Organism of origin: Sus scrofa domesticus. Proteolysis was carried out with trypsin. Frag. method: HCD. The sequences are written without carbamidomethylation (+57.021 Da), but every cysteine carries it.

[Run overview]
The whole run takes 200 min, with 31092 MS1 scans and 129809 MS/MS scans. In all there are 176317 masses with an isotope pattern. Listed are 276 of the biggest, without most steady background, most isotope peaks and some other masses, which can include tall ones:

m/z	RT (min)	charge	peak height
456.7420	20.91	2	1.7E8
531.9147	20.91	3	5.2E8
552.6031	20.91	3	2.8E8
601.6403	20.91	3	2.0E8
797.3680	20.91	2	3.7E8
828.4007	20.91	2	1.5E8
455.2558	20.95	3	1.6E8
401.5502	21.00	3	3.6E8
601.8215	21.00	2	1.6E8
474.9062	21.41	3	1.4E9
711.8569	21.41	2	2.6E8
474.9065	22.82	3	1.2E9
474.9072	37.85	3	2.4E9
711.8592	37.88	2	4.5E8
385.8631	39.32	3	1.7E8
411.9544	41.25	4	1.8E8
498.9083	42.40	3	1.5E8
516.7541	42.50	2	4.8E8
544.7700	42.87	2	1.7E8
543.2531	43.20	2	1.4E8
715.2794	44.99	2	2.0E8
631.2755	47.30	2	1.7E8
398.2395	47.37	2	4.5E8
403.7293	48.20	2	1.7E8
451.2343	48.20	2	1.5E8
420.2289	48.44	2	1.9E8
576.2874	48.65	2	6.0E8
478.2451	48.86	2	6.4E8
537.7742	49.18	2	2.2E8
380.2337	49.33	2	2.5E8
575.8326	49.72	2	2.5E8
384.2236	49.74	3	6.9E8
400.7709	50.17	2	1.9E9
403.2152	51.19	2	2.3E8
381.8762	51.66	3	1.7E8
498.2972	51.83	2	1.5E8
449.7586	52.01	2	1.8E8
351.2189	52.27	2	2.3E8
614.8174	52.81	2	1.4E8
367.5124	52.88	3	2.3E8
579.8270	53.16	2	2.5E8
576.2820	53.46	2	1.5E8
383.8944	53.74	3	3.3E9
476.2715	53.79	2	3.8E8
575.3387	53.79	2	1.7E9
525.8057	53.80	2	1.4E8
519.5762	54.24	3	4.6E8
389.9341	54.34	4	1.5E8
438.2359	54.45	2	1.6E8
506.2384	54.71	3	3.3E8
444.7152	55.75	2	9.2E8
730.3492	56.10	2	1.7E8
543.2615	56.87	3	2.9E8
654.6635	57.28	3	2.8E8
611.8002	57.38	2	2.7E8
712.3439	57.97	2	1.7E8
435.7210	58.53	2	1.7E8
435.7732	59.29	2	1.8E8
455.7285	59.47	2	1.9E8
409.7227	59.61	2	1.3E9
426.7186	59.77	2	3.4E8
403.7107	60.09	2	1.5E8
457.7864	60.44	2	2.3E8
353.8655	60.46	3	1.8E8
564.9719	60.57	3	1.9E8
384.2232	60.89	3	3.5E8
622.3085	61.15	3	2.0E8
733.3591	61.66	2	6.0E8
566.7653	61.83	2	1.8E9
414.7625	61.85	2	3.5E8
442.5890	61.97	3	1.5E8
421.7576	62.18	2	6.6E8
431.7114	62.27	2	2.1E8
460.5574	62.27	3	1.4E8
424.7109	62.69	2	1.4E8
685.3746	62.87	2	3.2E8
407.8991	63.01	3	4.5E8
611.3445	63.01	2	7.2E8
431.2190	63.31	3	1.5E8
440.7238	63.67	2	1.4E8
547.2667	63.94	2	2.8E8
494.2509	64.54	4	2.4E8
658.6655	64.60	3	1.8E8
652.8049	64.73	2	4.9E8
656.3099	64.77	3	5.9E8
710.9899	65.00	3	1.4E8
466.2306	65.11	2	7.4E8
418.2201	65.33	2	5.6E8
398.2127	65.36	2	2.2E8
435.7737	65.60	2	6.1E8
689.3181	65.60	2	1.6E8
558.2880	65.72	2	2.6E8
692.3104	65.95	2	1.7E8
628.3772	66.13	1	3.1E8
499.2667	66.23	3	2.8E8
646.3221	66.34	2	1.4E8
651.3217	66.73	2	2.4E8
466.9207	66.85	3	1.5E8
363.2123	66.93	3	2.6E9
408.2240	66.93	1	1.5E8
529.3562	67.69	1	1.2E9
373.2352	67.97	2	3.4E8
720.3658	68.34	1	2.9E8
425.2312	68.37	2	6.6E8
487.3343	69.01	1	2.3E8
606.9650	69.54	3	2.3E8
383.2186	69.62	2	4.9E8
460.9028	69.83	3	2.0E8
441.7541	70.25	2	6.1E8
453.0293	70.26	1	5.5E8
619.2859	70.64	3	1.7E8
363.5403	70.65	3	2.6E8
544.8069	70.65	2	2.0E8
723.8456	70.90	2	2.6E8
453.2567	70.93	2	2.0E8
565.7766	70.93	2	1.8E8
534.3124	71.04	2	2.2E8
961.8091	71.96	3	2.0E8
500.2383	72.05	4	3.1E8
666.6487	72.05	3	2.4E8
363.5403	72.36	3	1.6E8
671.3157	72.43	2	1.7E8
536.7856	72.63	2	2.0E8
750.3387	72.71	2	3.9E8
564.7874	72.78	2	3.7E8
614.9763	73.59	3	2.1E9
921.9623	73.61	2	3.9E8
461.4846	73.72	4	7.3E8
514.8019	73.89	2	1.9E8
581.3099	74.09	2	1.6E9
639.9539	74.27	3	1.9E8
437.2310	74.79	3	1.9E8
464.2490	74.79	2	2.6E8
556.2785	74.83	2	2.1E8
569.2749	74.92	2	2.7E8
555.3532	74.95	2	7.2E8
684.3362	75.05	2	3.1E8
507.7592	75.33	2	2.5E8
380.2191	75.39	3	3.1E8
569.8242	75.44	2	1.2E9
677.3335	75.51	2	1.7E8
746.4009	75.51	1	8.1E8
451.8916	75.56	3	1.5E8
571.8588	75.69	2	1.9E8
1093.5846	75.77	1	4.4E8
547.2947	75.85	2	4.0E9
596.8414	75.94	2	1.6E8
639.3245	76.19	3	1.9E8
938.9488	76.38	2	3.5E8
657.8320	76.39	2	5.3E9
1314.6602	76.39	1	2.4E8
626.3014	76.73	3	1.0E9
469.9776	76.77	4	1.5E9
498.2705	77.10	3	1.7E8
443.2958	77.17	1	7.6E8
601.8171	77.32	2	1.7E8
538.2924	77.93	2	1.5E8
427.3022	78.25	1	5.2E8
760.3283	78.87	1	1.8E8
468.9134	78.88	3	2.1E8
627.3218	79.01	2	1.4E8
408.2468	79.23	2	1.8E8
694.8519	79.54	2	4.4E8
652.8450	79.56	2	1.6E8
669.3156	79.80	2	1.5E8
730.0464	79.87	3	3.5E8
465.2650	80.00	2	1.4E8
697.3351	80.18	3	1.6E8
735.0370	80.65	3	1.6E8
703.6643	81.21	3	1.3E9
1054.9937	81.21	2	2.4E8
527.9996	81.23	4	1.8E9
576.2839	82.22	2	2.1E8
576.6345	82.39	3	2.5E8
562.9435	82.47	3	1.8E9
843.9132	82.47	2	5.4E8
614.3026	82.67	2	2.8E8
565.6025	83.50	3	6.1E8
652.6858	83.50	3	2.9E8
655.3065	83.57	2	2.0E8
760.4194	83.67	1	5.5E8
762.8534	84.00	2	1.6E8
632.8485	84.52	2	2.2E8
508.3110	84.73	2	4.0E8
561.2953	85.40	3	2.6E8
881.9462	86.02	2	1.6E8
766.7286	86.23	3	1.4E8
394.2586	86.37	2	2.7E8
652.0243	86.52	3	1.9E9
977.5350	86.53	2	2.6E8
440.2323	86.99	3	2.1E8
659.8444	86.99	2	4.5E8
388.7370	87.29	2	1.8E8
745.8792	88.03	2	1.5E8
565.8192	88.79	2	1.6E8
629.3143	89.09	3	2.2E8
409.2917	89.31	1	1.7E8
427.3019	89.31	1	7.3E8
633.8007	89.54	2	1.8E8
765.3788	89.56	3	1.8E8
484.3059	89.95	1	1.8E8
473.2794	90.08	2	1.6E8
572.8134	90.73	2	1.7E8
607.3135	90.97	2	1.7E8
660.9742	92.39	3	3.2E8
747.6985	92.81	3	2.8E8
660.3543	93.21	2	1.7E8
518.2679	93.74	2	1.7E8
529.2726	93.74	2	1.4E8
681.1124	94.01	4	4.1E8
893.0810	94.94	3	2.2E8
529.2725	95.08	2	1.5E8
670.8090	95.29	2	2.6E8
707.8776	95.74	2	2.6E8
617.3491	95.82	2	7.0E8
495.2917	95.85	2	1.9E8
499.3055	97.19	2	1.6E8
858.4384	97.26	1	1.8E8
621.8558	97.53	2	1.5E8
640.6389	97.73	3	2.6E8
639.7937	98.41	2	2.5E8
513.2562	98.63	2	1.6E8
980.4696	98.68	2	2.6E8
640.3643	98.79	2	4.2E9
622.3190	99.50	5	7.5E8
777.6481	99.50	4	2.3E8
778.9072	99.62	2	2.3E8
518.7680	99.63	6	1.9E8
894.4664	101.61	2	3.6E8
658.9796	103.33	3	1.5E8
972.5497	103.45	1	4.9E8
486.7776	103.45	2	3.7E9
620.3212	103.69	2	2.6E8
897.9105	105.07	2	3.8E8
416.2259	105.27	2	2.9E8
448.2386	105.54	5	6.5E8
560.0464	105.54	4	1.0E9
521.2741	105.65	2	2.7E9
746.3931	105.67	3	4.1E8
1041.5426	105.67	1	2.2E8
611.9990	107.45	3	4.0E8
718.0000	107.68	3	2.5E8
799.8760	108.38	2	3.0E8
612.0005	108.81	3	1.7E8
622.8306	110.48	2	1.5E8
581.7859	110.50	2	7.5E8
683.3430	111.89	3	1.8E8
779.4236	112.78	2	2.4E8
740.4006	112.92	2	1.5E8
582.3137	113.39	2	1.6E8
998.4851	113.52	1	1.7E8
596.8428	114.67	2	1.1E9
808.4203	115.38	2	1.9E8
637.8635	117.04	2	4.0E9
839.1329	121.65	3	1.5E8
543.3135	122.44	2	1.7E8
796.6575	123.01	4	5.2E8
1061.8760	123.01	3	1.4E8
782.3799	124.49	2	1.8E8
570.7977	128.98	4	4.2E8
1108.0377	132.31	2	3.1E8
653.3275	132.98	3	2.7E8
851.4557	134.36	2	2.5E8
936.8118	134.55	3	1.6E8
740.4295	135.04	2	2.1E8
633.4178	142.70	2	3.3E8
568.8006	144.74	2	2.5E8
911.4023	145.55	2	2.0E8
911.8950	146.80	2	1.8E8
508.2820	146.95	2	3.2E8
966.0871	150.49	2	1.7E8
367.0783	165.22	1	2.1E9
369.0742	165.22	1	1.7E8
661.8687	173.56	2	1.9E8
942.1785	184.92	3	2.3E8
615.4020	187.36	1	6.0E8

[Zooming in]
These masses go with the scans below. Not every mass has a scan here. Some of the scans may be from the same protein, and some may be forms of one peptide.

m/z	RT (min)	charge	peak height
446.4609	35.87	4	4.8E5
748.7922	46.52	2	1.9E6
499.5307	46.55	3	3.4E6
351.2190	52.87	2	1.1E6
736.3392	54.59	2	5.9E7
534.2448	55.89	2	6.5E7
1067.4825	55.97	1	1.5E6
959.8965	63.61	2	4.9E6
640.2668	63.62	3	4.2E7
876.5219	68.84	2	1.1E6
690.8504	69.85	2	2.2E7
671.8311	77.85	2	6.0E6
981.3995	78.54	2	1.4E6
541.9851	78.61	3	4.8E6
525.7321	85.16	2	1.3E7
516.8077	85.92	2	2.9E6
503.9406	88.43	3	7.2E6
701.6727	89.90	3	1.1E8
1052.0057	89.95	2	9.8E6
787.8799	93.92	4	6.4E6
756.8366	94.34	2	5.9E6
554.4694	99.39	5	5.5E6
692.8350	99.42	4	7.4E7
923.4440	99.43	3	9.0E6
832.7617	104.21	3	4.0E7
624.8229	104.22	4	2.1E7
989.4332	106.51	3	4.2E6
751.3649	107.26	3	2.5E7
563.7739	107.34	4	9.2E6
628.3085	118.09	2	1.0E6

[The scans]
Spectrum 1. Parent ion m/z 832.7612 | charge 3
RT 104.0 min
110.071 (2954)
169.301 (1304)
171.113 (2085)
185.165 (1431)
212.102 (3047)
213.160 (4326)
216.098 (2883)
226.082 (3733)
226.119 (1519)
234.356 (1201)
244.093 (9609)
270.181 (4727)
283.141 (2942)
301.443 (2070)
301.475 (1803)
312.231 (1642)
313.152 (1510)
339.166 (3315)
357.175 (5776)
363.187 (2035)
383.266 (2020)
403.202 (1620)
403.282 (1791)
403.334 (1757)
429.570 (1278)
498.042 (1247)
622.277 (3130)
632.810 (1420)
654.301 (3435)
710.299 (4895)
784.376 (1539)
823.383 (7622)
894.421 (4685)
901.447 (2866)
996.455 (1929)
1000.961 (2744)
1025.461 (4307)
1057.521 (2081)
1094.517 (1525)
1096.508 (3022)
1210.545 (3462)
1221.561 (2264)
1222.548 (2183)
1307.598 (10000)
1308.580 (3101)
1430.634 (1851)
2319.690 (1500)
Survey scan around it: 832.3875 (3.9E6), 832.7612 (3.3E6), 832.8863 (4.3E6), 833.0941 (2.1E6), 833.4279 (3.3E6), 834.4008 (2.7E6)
Fragment matches: 901.447 = y7, 784.376 = y12++, 1000.961 = y16++, 171.113 = b2 +GL, 270.181 = b3 +V, 383.266 = b4 +L, 1057.521 = b18++, 110.071 = H immonium
Sequence: GLVLIAFSQHLQQCPYEEHVK 0.90

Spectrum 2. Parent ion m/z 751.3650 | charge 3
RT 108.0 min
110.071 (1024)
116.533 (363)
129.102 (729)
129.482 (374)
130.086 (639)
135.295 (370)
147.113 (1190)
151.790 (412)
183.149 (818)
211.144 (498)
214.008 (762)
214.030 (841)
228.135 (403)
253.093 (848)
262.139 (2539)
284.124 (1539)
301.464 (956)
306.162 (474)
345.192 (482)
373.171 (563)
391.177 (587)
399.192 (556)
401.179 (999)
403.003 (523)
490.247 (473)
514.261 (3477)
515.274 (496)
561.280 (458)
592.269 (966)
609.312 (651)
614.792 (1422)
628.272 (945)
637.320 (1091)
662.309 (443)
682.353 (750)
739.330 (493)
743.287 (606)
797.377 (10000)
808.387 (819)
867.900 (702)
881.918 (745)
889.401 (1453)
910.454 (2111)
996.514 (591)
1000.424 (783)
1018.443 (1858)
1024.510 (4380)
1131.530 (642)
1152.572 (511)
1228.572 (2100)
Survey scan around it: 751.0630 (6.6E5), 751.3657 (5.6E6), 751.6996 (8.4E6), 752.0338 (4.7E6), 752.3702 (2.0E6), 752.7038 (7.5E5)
Fragment matches: 147.113 = y1 +K, 262.139 = y2 +D, 391.177 = y3 +E, 490.247 = y4 +V, 637.320 = y5 +F, 889.401 = y7 +HD, 1018.443 = y8 +E, 1131.530 = y9 +L, 1228.572 = y10 +P, 614.792 = y10++, 401.179 = b3 +RDE, 514.261 = b4 +L, 306.162 = b5++ +P, 682.353 = b6 +A, 797.377 = b7 +D, 399.192 = b7++, 910.454 = b8 +L, 1024.510 = b9 +N, 561.280 = b10++ +P, 808.387 = b14++, 881.918 = b15++ +F, 129.102 = y1-H2O, 130.086 = y1-NH3, 373.171 = y3-H2O, 1000.424 = y8-H2O, 609.312 = b11-NH3++, 996.514 = a9, 183.149 = LP-CO internal, 211.144 = LP internal, 228.135 = LN internal, 253.093 = HD internal, 284.124 = PAD internal, 592.269 = PLEHD internal, 110.071 = H immonium
Sequence: RDELPADLNPLEHDFVEDK 0.99

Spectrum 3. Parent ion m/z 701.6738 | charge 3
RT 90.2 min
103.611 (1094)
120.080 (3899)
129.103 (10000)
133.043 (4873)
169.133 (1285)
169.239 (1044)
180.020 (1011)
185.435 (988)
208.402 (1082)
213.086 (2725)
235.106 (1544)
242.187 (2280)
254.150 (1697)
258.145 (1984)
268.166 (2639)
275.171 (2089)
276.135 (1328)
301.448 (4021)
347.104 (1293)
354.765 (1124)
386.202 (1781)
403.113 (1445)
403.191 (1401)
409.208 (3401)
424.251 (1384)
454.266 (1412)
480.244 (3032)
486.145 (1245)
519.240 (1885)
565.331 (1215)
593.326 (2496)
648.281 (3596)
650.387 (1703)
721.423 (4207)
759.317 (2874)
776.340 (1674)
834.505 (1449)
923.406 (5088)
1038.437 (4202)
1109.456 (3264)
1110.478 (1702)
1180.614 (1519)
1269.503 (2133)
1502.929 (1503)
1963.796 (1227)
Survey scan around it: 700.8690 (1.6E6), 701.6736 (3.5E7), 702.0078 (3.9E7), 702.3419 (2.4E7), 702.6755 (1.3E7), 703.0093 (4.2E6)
Fragment matches: 275.171 = y2 +QK, 519.240 = y4 +DE, 648.281 = y5 +E, 776.340 = y6 +Q, 923.406 = y7 +F, 1038.437 = y8 +D, 1269.503 = y10 +CA, 242.187 = b2 +LK, 454.266 = b4 +PD, 650.387 = b6 +PV, 721.423 = b7 +A, 834.505 = b8 +L, 1180.614 = b11 +CAD, 129.103 = y1-H2O, 258.145 = y2-NH3, 386.202 = y3-H2O, 759.317 = y6-NH3, 213.086 = PD internal, 268.166 = PVA internal, 276.135 = FQ internal, 347.104 = CAD internal, 409.208 = PDPV internal, 480.244 = PDPVA internal, 593.326 = PDPVAL internal, 120.080 = F immonium, 133.043 = C(cam) immonium
Sequence: LKPDPVALCADFQEDEQK 0.99

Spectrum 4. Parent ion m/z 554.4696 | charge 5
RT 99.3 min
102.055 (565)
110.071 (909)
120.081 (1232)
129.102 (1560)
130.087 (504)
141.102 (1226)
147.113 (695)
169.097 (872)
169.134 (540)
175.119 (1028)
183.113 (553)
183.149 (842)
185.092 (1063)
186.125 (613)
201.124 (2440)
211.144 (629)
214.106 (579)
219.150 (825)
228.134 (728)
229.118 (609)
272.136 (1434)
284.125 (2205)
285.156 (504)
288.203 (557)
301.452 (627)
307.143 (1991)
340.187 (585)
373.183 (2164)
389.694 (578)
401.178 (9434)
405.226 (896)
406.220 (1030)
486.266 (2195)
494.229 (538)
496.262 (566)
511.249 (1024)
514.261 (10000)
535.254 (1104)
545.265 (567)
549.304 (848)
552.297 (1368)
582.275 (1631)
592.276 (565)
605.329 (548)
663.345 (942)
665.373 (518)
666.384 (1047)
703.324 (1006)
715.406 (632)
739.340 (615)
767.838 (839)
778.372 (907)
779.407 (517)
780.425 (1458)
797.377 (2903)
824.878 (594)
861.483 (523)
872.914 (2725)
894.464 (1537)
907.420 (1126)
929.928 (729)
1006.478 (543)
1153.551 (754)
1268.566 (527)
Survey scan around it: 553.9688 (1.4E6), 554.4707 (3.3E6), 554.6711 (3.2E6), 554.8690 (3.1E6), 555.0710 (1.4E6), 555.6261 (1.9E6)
Compared with scan 2, this peptide measures about 516.24 Da heavier. Shared peaks include scan 2's b3, b4, b7 and y1. Moved by the same mass, divided by the ion's charge: that scan's y2 to 778.372 (y6 here), y3 to 907.420 (y7 here), y4 to 1006.478 (y8 here), y5 to 1153.551 (y9 here), y10++ to 872.914 (y14++ here).
Fragment matches: 147.113 = y1 +K, 307.143 = y2 +C, 535.254 = y4 +EV, 663.345 = y5 +K, 778.372 = y6 +D, 389.694 = y6++, 907.420 = y7 +E, 1006.478 = y8 +V, 1153.551 = y9 +F, 1268.566 = y10 +D, 703.324 = y11++ +H, 767.838 = y12++ +E, 872.914 = y14++ +PL, 582.275 = y14+++, 929.928 = y15++ +N, 272.136 = b2 +RD, 401.178 = b3 +E, 514.261 = b4 +L, 797.377 = b7 +PAD, 129.102 = y1-H2O, 130.087 = y1-NH3, 373.183 = a3, 486.266 = a4, 141.102 = PA-CO internal, 169.097 = PA internal, 183.149 = LP-CO internal, 201.124 = DL-CO internal, 211.144 = LP internal, 228.134 = LN internal, 229.118 = DL internal, 284.125 = PAD internal, 340.187 = ELP internal, 511.249 = PADLN internal, 592.276 = PLEHD internal, 739.340 = PLEHDF internal, 102.055 = E immonium, 110.071 = H immonium, 120.081 = F immonium
Sequence: RDELPADLNPLEHDFVEDKEVCK 0.99

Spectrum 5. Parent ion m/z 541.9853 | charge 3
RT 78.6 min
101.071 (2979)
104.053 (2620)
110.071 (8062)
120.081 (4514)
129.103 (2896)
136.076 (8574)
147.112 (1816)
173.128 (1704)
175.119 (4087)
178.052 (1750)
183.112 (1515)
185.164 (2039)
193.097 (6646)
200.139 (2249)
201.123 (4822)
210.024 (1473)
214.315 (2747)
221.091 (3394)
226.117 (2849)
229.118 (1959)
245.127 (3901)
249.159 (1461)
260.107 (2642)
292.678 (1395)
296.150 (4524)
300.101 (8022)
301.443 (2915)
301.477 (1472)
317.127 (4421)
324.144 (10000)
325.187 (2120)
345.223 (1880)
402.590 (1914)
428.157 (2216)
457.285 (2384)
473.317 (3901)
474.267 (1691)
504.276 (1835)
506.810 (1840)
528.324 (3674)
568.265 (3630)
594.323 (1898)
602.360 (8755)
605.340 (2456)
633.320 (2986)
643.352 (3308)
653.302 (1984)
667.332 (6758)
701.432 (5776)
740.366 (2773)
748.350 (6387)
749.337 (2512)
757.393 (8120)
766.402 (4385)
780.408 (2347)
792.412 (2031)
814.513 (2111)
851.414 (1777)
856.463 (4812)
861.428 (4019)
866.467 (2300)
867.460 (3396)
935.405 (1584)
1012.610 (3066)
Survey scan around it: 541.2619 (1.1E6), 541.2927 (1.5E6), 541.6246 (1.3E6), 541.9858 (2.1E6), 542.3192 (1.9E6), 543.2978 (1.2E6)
Fragment matches: 147.112 = y1 +K, 473.317 = y4 +VAR, 602.360 = y5 +E, 701.432 = y6 +V, 814.513 = y7 +L, 1012.610 = y9 +PT, 506.810 = y9++, 325.187 = b3 +VPQ, 129.103 = y1-H2O, 292.678 = y5-H2O++, 594.323 = b6-H2O, 101.071 = Q immonium
Sequence: VPQVSTPTLVEVARK 0.99
Likely co-fragmented peptide: HWPFVVVNDAGRPK, 3+, precursor 541.29. Ions: 324.144 = b2, 457.285 = y4, 528.324 = y5, 568.265 = b4, 643.352 = y6, 667.332 = b5, 757.393 = y7, 766.402 = b6, 856.463 = y8

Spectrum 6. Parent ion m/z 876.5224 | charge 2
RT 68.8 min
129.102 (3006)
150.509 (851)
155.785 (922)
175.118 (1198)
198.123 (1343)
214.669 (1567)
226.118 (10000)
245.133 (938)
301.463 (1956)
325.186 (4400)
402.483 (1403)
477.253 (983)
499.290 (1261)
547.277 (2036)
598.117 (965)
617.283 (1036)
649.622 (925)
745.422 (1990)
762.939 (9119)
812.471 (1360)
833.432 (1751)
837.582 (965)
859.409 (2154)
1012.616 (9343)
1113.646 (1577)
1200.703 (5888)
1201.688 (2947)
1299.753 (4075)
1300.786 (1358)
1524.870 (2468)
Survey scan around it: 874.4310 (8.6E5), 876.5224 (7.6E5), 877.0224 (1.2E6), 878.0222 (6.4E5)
Fragment matches: 1012.616 = y9, 1113.646 = y10 +T, 1200.703 = y11 +S, 1299.753 = y12 +V, 1524.870 = y14 +PQ, 762.939 = y14++, 812.471 = y15++ +V, 129.102 = y1-H2O, 198.123 = PQ-CO internal, 226.118 = PQ internal, 325.186 = VPQ internal
Sequence: KVPQVSTPTLVEVARK 0.90

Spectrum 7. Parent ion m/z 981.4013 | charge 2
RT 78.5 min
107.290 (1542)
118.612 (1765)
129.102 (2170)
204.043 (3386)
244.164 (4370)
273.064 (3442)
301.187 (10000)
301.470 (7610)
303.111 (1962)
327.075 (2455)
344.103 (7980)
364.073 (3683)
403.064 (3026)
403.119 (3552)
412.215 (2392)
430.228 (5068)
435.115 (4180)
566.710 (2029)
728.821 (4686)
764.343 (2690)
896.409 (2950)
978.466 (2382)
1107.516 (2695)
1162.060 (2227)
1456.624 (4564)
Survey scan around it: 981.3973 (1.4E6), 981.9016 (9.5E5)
Fragment matches: 244.164 = y2 +PK, 301.187 = y3 +G, 430.228 = y4 +E, 978.466 = y9, 1107.516 = y10 +E, 1456.624 = y13 +PDH, 728.821 = y13++, 764.343 = y14++ +A, 204.043 = b1 +[Carbamyl]-C, 364.073 = b2 +C, 435.115 = b3 +A, 129.102 = y1-H2O, 412.215 = y4-H2O, 303.111 = CAA internal
Sequence: [Carbamyl]-CCAAPDHEACFAVEGPK 0.90

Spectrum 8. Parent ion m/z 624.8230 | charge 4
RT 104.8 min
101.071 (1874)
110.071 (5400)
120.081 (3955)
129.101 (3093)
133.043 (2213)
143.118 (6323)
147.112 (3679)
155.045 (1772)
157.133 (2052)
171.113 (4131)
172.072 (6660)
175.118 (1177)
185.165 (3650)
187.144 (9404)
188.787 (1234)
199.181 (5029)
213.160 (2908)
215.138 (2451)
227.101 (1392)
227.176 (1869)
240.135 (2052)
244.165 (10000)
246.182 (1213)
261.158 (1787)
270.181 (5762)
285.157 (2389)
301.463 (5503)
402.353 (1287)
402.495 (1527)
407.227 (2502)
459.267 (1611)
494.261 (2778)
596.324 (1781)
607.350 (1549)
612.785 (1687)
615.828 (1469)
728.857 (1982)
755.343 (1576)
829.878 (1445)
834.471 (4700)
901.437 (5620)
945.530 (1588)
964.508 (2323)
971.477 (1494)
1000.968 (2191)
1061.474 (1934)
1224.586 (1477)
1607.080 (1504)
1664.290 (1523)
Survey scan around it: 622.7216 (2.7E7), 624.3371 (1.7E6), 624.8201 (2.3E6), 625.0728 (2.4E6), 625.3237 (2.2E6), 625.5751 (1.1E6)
The same neutral mass as scan 1, in a different charge state. The peaks in common include that scan's b2, b3, y7 and y16++.
Fragment matches: 147.112 = y1 +K, 246.182 = y2 +V, 901.437 = y7, 1061.474 = y8 +C, 1000.968 = y16++, 171.113 = b2 +GL, 270.181 = b3 +V, 129.101 = y1-H2O, 143.118 = a2, 101.071 = Q immonium, 110.071 = H immonium, 120.081 = F immonium, 133.043 = C(cam) immonium
Sequence: GLVLIAFSQHLQQCPYEEHVK 0.90

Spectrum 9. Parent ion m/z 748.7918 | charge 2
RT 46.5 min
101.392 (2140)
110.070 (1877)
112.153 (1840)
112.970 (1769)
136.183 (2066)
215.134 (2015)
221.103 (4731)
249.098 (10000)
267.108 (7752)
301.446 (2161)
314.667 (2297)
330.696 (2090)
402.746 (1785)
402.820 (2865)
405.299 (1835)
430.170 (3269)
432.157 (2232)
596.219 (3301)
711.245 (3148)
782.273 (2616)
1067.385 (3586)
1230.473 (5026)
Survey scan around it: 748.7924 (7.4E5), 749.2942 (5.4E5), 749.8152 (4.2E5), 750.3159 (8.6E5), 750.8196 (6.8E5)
Fragment matches: 596.219 = y4, 711.245 = y5 +D, 782.273 = y6 +A, 1230.473 = y10, 267.108 = b2 +EH, 430.170 = b3 +Y, 249.098 = b2-H2O, 110.070 = H immonium
Sequence: EHYGDLADCCEK 0.90

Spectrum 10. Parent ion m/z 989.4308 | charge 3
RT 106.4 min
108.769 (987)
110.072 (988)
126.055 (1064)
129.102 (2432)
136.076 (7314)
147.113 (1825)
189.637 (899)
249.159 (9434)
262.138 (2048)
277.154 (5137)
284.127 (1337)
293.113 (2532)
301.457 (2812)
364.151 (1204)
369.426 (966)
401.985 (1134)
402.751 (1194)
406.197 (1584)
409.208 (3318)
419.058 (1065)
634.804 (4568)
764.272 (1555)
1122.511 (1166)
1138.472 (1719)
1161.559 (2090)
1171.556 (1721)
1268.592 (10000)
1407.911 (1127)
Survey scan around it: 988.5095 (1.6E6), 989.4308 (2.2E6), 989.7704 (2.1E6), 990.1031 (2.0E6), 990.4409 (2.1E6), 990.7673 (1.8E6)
Fragment matches: 147.113 = y1 +K, 262.138 = y2 +D, 409.208 = y3 +F, 1171.556 = y10, 1268.592 = y11 +P, 634.804 = y11++, 1138.472 = y19++, 277.154 = b2 +IY, 406.197 = b3 +E, 129.102 = y1-H2O, 249.159 = a2, 293.113 = YE internal, 364.151 = YEA internal, 136.076 = Y immonium
Sequence: IYEATLEDCCAKEDPPACYATVFDK 0.45; else LYEATLEDCCAKEDPPACYATVFDK 0.45

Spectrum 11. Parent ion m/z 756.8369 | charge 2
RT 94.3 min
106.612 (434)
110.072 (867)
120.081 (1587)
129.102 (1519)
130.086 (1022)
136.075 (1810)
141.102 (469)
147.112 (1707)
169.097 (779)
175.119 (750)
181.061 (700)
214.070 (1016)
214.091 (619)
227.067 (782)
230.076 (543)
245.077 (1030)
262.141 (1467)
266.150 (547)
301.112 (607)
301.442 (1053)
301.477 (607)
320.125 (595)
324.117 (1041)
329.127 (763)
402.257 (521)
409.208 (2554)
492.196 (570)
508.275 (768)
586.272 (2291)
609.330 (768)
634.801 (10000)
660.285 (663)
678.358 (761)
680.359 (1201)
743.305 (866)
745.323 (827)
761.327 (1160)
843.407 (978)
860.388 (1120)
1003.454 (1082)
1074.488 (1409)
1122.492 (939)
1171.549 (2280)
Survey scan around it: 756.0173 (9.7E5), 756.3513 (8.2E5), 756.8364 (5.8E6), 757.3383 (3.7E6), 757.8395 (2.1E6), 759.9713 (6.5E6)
Fragment matches: 147.112 = y1 +K, 262.141 = y2 +D, 409.208 = y3 +F, 508.275 = y4 +V, 609.330 = y5 +T, 680.359 = y6 +A, 1003.454 = y8 +CY, 1074.488 = y9 +A, 1171.549 = y10 +P, 586.272 = y10++, 634.801 = y11++ +P, 245.077 = b2 +ED, 129.102 = y1-H2O, 130.086 = y1-NH3, 227.067 = b2-H2O, 324.117 = b3-H2O, 141.102 = PA-CO internal, 169.097 = PA internal, 266.150 = PPA internal, 329.127 = PAC internal, 120.081 = F immonium, 136.075 = Y immonium
Sequence: EDPPACYATVFDK 0.99

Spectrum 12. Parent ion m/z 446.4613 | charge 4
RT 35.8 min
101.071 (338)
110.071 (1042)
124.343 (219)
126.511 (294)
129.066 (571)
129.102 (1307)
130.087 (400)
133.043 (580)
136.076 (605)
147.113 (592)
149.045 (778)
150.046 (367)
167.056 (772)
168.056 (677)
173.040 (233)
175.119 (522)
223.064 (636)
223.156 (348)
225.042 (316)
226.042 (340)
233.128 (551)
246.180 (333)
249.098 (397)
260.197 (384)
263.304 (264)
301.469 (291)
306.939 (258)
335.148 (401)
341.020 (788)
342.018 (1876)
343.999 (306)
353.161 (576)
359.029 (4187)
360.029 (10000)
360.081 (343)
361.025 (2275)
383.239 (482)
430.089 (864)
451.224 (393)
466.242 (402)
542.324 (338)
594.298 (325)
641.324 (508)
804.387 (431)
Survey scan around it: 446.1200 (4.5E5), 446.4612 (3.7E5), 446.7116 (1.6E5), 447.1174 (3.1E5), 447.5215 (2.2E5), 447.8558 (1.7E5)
Fragment matches: 147.113 = y1 +K, 246.180 = y2 +V, 383.239 = y3 +H, 641.324 = y5 +EE, 804.387 = y6 +Y, 451.224 = y7++ +P, 466.242 = b4, 594.298 = b5 +Q, 129.102 = y1-H2O, 130.087 = y1-NH3, 335.148 = b3-H2O, 101.071 = Q immonium, 110.071 = H immonium, 133.043 = C(cam) immonium, 136.076 = Y immonium
Sequence: SQHLQQCPYEEHVK 0.99

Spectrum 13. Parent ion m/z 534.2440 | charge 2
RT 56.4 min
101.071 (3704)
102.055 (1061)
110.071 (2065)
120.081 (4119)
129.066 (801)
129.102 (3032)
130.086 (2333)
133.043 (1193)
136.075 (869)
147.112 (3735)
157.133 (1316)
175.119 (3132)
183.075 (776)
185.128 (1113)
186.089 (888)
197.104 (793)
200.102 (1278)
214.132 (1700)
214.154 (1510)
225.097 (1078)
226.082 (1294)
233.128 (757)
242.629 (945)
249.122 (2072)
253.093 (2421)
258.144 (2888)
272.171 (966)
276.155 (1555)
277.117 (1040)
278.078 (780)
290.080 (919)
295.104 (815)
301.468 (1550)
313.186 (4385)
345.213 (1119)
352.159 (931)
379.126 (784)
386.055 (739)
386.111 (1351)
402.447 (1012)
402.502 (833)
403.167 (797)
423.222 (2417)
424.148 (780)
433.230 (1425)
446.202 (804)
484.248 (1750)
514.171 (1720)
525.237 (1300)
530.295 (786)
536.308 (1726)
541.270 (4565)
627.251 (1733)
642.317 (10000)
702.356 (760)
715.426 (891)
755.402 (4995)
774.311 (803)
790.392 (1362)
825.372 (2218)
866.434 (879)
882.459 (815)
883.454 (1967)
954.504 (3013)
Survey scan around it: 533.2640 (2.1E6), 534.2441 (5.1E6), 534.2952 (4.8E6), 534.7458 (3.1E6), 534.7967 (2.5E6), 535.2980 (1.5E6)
Fragment matches: 147.112 = y1 +K, 276.155 = y2 +E, 423.222 = y3 +F, 536.308 = y4 +L, 825.372 = y6 +CE, 129.102 = y1-H2O, 130.086 = y1-NH3, 258.144 = y2-H2O, 225.097 = b2-H2O, 226.082 = b2-NH3, 386.111 = b3-NH3, 514.171 = b4-H2O, 627.251 = b5-H2O, 774.311 = b6-H2O, 101.071 = a1, 525.237 = precursor-H2O++, 102.055 = E immonium, 120.081 = F immonium, 133.043 = C(cam) immonium
Sequence: QNCELFEK 0.99

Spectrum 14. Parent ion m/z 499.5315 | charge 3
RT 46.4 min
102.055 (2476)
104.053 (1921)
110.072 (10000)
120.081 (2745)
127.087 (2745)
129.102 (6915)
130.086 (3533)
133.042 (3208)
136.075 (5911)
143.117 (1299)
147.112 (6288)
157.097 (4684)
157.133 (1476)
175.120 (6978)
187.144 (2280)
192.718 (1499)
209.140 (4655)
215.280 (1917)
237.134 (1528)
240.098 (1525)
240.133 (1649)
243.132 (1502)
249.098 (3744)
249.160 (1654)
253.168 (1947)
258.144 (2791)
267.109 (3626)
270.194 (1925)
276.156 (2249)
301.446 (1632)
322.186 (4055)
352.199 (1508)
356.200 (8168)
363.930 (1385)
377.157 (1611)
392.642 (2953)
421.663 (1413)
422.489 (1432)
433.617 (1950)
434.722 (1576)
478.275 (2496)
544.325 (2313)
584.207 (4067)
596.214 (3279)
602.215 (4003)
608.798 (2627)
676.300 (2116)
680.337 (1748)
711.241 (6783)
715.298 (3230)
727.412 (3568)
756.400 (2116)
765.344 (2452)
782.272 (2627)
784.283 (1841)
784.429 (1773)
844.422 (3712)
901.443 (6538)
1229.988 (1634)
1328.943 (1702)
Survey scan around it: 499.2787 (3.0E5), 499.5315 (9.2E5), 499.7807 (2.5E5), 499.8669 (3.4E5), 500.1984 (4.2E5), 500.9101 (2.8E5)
Same neutral mass as scan 9, in a different charge state and at about the same time. The peaks in common include that scan's b2, y4, y5 and y6.
Fragment matches: 147.112 = y1 +K, 276.156 = y2 +E, 596.214 = y4 +CC, 711.241 = y5 +D, 782.272 = y6 +A, 267.109 = b2 +EH, 602.215 = b5 +YGD, 715.298 = b6 +L, 129.102 = y1-H2O, 130.086 = y1-NH3, 258.144 = y2-H2O, 249.098 = b2-H2O, 584.207 = b5-H2O, 102.055 = a1, 110.072 = H immonium, 133.042 = C(cam) immonium, 136.075 = Y immonium
Sequence: EHYGDLADCCEK 0.99

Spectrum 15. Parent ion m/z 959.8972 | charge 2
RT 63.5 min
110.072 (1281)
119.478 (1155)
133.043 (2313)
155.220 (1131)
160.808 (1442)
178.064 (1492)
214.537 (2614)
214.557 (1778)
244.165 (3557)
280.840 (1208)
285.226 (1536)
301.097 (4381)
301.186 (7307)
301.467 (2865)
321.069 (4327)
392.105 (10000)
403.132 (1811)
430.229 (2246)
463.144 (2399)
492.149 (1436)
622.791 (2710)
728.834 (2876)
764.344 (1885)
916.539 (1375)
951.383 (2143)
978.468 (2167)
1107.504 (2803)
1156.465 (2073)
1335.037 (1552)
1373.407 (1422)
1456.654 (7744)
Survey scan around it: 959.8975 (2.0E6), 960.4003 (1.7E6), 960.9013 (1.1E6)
Against scan 7, the neutral mass is about 43.01 Da lighter. Shared peaks include that scan's y2, y3, y4, y9, y10, y13, y13++ and y14++. Shifted by that mass: that scan's b2 to 321.069, b3 to 392.105.
Fragment matches: 244.165 = y2 +PK, 301.186 = y3 +G, 430.229 = y4 +E, 978.468 = y9, 1107.504 = y10 +E, 622.791 = y11++ +H, 1456.654 = y13 +PD, 728.834 = y13++, 764.344 = y14++ +A, 321.069 = b2 +CC, 392.105 = b3 +A, 463.144 = b4 +A, 133.043 = a1, 951.383 = precursor-NH3++, 110.072 = H immonium
Sequence: CCAAPDHEACFAVEGPK 0.99

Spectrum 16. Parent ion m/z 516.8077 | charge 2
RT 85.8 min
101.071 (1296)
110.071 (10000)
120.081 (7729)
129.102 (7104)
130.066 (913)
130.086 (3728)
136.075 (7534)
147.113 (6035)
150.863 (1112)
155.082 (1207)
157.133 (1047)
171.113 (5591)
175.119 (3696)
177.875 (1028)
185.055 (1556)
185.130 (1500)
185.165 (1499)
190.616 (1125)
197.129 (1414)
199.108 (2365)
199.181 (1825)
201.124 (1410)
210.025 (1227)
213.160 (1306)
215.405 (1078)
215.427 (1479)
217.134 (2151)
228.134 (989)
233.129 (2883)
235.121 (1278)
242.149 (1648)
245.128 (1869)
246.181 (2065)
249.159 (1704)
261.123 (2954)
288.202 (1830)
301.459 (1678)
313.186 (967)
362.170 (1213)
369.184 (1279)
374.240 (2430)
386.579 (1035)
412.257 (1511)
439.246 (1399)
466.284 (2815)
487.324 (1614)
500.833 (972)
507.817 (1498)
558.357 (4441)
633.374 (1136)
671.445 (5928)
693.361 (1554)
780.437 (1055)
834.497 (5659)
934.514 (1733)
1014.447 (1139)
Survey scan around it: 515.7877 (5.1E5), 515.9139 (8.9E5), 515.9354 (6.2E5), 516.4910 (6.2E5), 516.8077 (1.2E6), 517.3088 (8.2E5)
Fragment matches: 147.113 = y1 +K, 246.181 = y2 +V, 374.240 = y4 +GA, 487.324 = y5 +L, 558.357 = y6 +A, 671.445 = y7 +L, 466.284 = y9++ +PY, 199.108 = b2 +TP, 362.170 = b3 +Y, 129.102 = y1-H2O, 130.086 = y1-NH3, 171.113 = a2, 228.134 = GAV internal, 242.149 = ALG internal, 313.186 = ALGA internal, 136.075 = Y immonium
Sequence: TPYLALGAVK 0.99

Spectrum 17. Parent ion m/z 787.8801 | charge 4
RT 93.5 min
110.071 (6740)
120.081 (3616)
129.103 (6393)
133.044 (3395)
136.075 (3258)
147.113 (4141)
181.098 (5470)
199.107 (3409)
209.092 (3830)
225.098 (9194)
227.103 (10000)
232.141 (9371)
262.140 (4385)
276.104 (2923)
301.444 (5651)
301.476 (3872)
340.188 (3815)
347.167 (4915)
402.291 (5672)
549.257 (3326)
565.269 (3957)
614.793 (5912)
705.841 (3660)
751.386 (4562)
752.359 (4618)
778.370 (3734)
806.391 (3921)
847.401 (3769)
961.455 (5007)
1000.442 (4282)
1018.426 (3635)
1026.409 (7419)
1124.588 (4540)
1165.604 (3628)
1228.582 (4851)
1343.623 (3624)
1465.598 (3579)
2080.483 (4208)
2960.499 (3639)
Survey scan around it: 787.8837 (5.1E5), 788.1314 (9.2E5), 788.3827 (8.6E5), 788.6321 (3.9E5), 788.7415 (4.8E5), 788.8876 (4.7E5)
Compared with scan 2, this peptide measures about 896.42 Da heavier. The peaks in common include scan 2's y1, y2, y10 and y10++. Shifted by that mass, divided by the ion's charge: that scan's b7++ to 847.401 (b15++ here).
Fragment matches: 147.113 = y1 +K, 262.140 = y2 +D, 1228.582 = y10, 614.793 = y10++, 225.098 = b2 +SH, 705.841 = b12++, 847.401 = b15++ +PAD, 565.269 = b15+++, 129.103 = y1-H2O, 1000.442 = y8-H2O, 340.188 = ELP internal, 110.071 = H immonium, 120.081 = F immonium, 133.044 = C(cam) immonium
Sequence: SHCIAEAKRDELPADLNPLEHDFVEDK 0.90

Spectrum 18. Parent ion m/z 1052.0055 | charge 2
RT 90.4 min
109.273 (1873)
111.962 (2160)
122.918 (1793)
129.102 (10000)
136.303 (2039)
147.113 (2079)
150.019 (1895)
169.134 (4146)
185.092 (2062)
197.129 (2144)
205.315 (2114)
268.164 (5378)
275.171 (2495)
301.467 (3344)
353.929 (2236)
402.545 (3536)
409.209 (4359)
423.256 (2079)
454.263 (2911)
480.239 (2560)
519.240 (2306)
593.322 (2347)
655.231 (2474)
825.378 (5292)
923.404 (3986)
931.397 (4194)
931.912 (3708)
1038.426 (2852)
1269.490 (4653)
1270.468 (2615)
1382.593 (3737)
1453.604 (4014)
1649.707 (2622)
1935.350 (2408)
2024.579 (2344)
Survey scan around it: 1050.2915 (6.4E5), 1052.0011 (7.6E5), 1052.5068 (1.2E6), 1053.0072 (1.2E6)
The same neutral mass as scan 3, in a different charge state and at about the same time. Shared peaks include scan 3's b4, y2, y4, y7, y8 and y10.
Fragment matches: 147.113 = y1 +K, 275.171 = y2 +Q, 519.240 = y4 +DE, 923.404 = y7 +FQE, 1038.426 = y8 +D, 1269.490 = y10 +CA, 1382.593 = y11 +L, 1453.604 = y12 +A, 825.378 = y14++ +PV, 454.263 = b4, 129.102 = y1-H2O, 268.164 = PVA internal, 409.209 = PDPV internal
Sequence: LKPDPVALCADFQEDEQK 0.99

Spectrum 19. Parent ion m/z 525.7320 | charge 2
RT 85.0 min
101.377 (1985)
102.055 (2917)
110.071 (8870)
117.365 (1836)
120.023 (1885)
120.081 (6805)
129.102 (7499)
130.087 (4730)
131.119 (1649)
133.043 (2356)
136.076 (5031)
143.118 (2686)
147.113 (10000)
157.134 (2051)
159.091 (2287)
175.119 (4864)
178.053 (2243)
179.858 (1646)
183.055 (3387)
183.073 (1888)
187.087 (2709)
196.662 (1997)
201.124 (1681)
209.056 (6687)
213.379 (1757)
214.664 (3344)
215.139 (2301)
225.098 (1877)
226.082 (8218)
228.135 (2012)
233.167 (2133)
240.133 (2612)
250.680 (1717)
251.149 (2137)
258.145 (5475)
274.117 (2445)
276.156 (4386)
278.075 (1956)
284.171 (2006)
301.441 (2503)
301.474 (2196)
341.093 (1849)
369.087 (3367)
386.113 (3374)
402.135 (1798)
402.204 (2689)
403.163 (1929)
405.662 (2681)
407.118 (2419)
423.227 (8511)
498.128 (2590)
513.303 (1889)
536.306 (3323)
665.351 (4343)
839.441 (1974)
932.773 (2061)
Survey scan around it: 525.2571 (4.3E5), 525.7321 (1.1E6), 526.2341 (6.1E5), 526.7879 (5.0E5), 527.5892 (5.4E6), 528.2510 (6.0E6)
Relative to scan 13, the neutral mass is about 17.02 Da lighter. Recurring here: that scan's y1, y2, y3 and y4.
Fragment matches: 147.113 = y1 +K, 276.156 = y2 +E, 423.227 = y3 +F, 536.306 = y4 +L, 665.351 = y5 +E, 226.082 = b2 +[Gln->pyro-Glu]-QN, 386.113 = b3 +C, 129.102 = y1-H2O, 130.087 = y1-NH3, 258.145 = y2-H2O, 209.056 = b2-NH3, 369.087 = b3-NH3, 498.128 = b4-NH3, 403.163 = CEL internal, 102.055 = E immonium, 120.081 = F immonium, 133.043 = C(cam) immonium
Sequence: [Gln->pyro-Glu]-QNCELFEK 0.99

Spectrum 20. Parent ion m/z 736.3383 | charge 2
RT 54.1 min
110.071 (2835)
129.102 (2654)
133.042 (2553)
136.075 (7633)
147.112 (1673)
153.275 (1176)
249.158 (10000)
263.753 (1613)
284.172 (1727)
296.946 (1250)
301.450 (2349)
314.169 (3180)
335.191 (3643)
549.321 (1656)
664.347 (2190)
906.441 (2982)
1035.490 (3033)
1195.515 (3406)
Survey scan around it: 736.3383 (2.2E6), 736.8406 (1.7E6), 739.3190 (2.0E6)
Fragment matches: 147.112 = y1 +K, 335.191 = y3 +ST, 549.321 = y5 +TI, 664.347 = y6 +D, 906.441 = y8 +NQ, 1035.490 = y9 +E, 1195.515 = y10 +C, 129.102 = y1-H2O, 249.158 = a2, 133.042 = C(cam) immonium, 136.075 = Y immonium
Sequence: YICENQDTISTK 0.99

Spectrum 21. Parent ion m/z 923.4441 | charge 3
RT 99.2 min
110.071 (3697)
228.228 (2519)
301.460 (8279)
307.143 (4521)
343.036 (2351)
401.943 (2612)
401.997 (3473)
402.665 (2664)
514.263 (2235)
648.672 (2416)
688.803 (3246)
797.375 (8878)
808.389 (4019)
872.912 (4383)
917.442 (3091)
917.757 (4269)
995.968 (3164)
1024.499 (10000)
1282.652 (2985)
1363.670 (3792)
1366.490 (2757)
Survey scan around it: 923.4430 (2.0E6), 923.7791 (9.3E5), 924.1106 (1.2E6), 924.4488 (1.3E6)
Same neutral mass as scan 4, in a different charge state and at about the same time. The peaks in common include scan 4's b4, b7, y2 and y14++.
Fragment matches: 307.143 = y2 +CK, 872.912 = y14++, 514.263 = b4, 797.375 = b7 +PAD, 1024.499 = b9 +LN, 1363.670 = b12 +PLE, 808.389 = b14++ +HD, 995.968 = b17++ +FVE, 917.442 = precursor-H2O+++, 917.757 = precursor-NH3+++, 110.071 = H immonium
Sequence: RDELPADLNPLEHDFVEDKEVCK 0.90

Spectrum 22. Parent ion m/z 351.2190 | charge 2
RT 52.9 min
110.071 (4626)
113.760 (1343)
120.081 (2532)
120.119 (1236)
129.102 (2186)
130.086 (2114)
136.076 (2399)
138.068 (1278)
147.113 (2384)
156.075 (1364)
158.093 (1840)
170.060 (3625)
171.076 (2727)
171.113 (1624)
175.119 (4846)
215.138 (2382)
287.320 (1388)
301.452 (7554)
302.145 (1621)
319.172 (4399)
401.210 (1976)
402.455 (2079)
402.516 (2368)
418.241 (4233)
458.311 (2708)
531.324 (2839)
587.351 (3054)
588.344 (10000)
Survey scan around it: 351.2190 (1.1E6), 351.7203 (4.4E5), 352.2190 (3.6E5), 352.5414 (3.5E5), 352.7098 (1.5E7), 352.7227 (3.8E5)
Fragment matches: 175.119 = y1 +R, 319.172 = y3 +GS, 418.241 = y4 +V, 531.324 = y5 +L, 588.344 = y6 +G, 171.113 = b2 +LG, 158.093 = y1-NH3, 302.145 = y3-NH3, 401.210 = y4-NH3
Sequence: LGLVGSR 0.95

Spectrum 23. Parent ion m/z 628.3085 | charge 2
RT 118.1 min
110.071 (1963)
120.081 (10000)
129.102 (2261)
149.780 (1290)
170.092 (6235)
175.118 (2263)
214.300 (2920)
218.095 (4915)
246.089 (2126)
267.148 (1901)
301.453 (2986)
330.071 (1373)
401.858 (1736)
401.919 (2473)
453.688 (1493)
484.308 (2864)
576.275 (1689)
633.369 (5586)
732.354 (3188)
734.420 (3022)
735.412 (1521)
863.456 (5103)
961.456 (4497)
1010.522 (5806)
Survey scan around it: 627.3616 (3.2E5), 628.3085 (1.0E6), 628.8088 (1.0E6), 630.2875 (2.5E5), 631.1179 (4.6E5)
Fragment matches: 175.118 = y1 +R, 633.369 = y5, 734.420 = y6 +T, 863.456 = y7 +E, 1010.522 = y8 +F, 246.089 = b2 +NM, 218.095 = a2, 120.081 = F immonium
Sequence: NMFETPFLTR 0.99

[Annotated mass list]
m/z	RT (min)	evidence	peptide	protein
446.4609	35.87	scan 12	SQHLQQCPYEEHVK	ALB
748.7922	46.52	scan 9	EHYGDLADCCEK	ALB
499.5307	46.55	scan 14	EHYGDLADCCEK	ALB
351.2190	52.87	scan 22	LGLVGSR	ALB
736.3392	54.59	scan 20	YICENQDTISTK	ALB
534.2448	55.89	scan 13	QNCELFEK	ALB
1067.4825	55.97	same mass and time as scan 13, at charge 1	QNCELFEK	ALB
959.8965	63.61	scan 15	CCAAPDHEACFAVEGPK	ALB
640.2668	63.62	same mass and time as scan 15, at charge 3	CCAAPDHEACFAVEGPK	ALB
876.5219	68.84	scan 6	KVPQVSTPTLVEVARK	ALB
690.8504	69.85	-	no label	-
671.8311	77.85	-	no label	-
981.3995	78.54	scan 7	[Carbamyl]-CCAAPDHEACFAVEGPK	ALB
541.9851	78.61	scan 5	VPQVSTPTLVEVARK	ALB
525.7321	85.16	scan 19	[Gln->pyro-Glu]-QNCELFEK	ALB
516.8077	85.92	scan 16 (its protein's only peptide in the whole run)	TPYLALGAVK	Integrin subunit alpha 9 (A0A8D1JHP4) (rests on one peptide)
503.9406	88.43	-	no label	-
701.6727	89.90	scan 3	LKPDPVALCADFQEDEQK	ALB
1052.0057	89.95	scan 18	LKPDPVALCADFQEDEQK	ALB
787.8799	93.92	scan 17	SHCIAEAKRDELPADLNPLEHDFVEDK	ALB
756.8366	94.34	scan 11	EDPPACYATVFDK	ALB
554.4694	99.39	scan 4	RDELPADLNPLEHDFVEDKEVCK	ALB
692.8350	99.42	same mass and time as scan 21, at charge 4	RDELPADLNPLEHDFVEDKEVCK	ALB
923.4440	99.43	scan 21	RDELPADLNPLEHDFVEDKEVCK	ALB
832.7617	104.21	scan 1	GLVLIAFSQHLQQCPYEEHVK	ALB
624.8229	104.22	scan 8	GLVLIAFSQHLQQCPYEEHVK	ALB
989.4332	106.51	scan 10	IYEATLEDCCAKEDPPACYATVFDK (I or L uncertain)	ALB
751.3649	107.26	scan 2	RDELPADLNPLEHDFVEDK	ALB
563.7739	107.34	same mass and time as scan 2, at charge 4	RDELPADLNPLEHDFVEDK	ALB
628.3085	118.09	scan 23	NMFETPFLTR	MFGE8

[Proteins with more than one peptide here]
- Scans 1, 2, 3, 4, 5, 6, 7, 8, 9, 10, 11, 12, 13, 14, 15, 17, 18, 19, 20, 21 and 22: 15 peptides of Albumin (ALB, P08835). These scans cover residues 45-65, 106-117, 139-156, 286-297, 310-340, 375-399, 413-420, 437-459 and 581-597 of its 607 residues.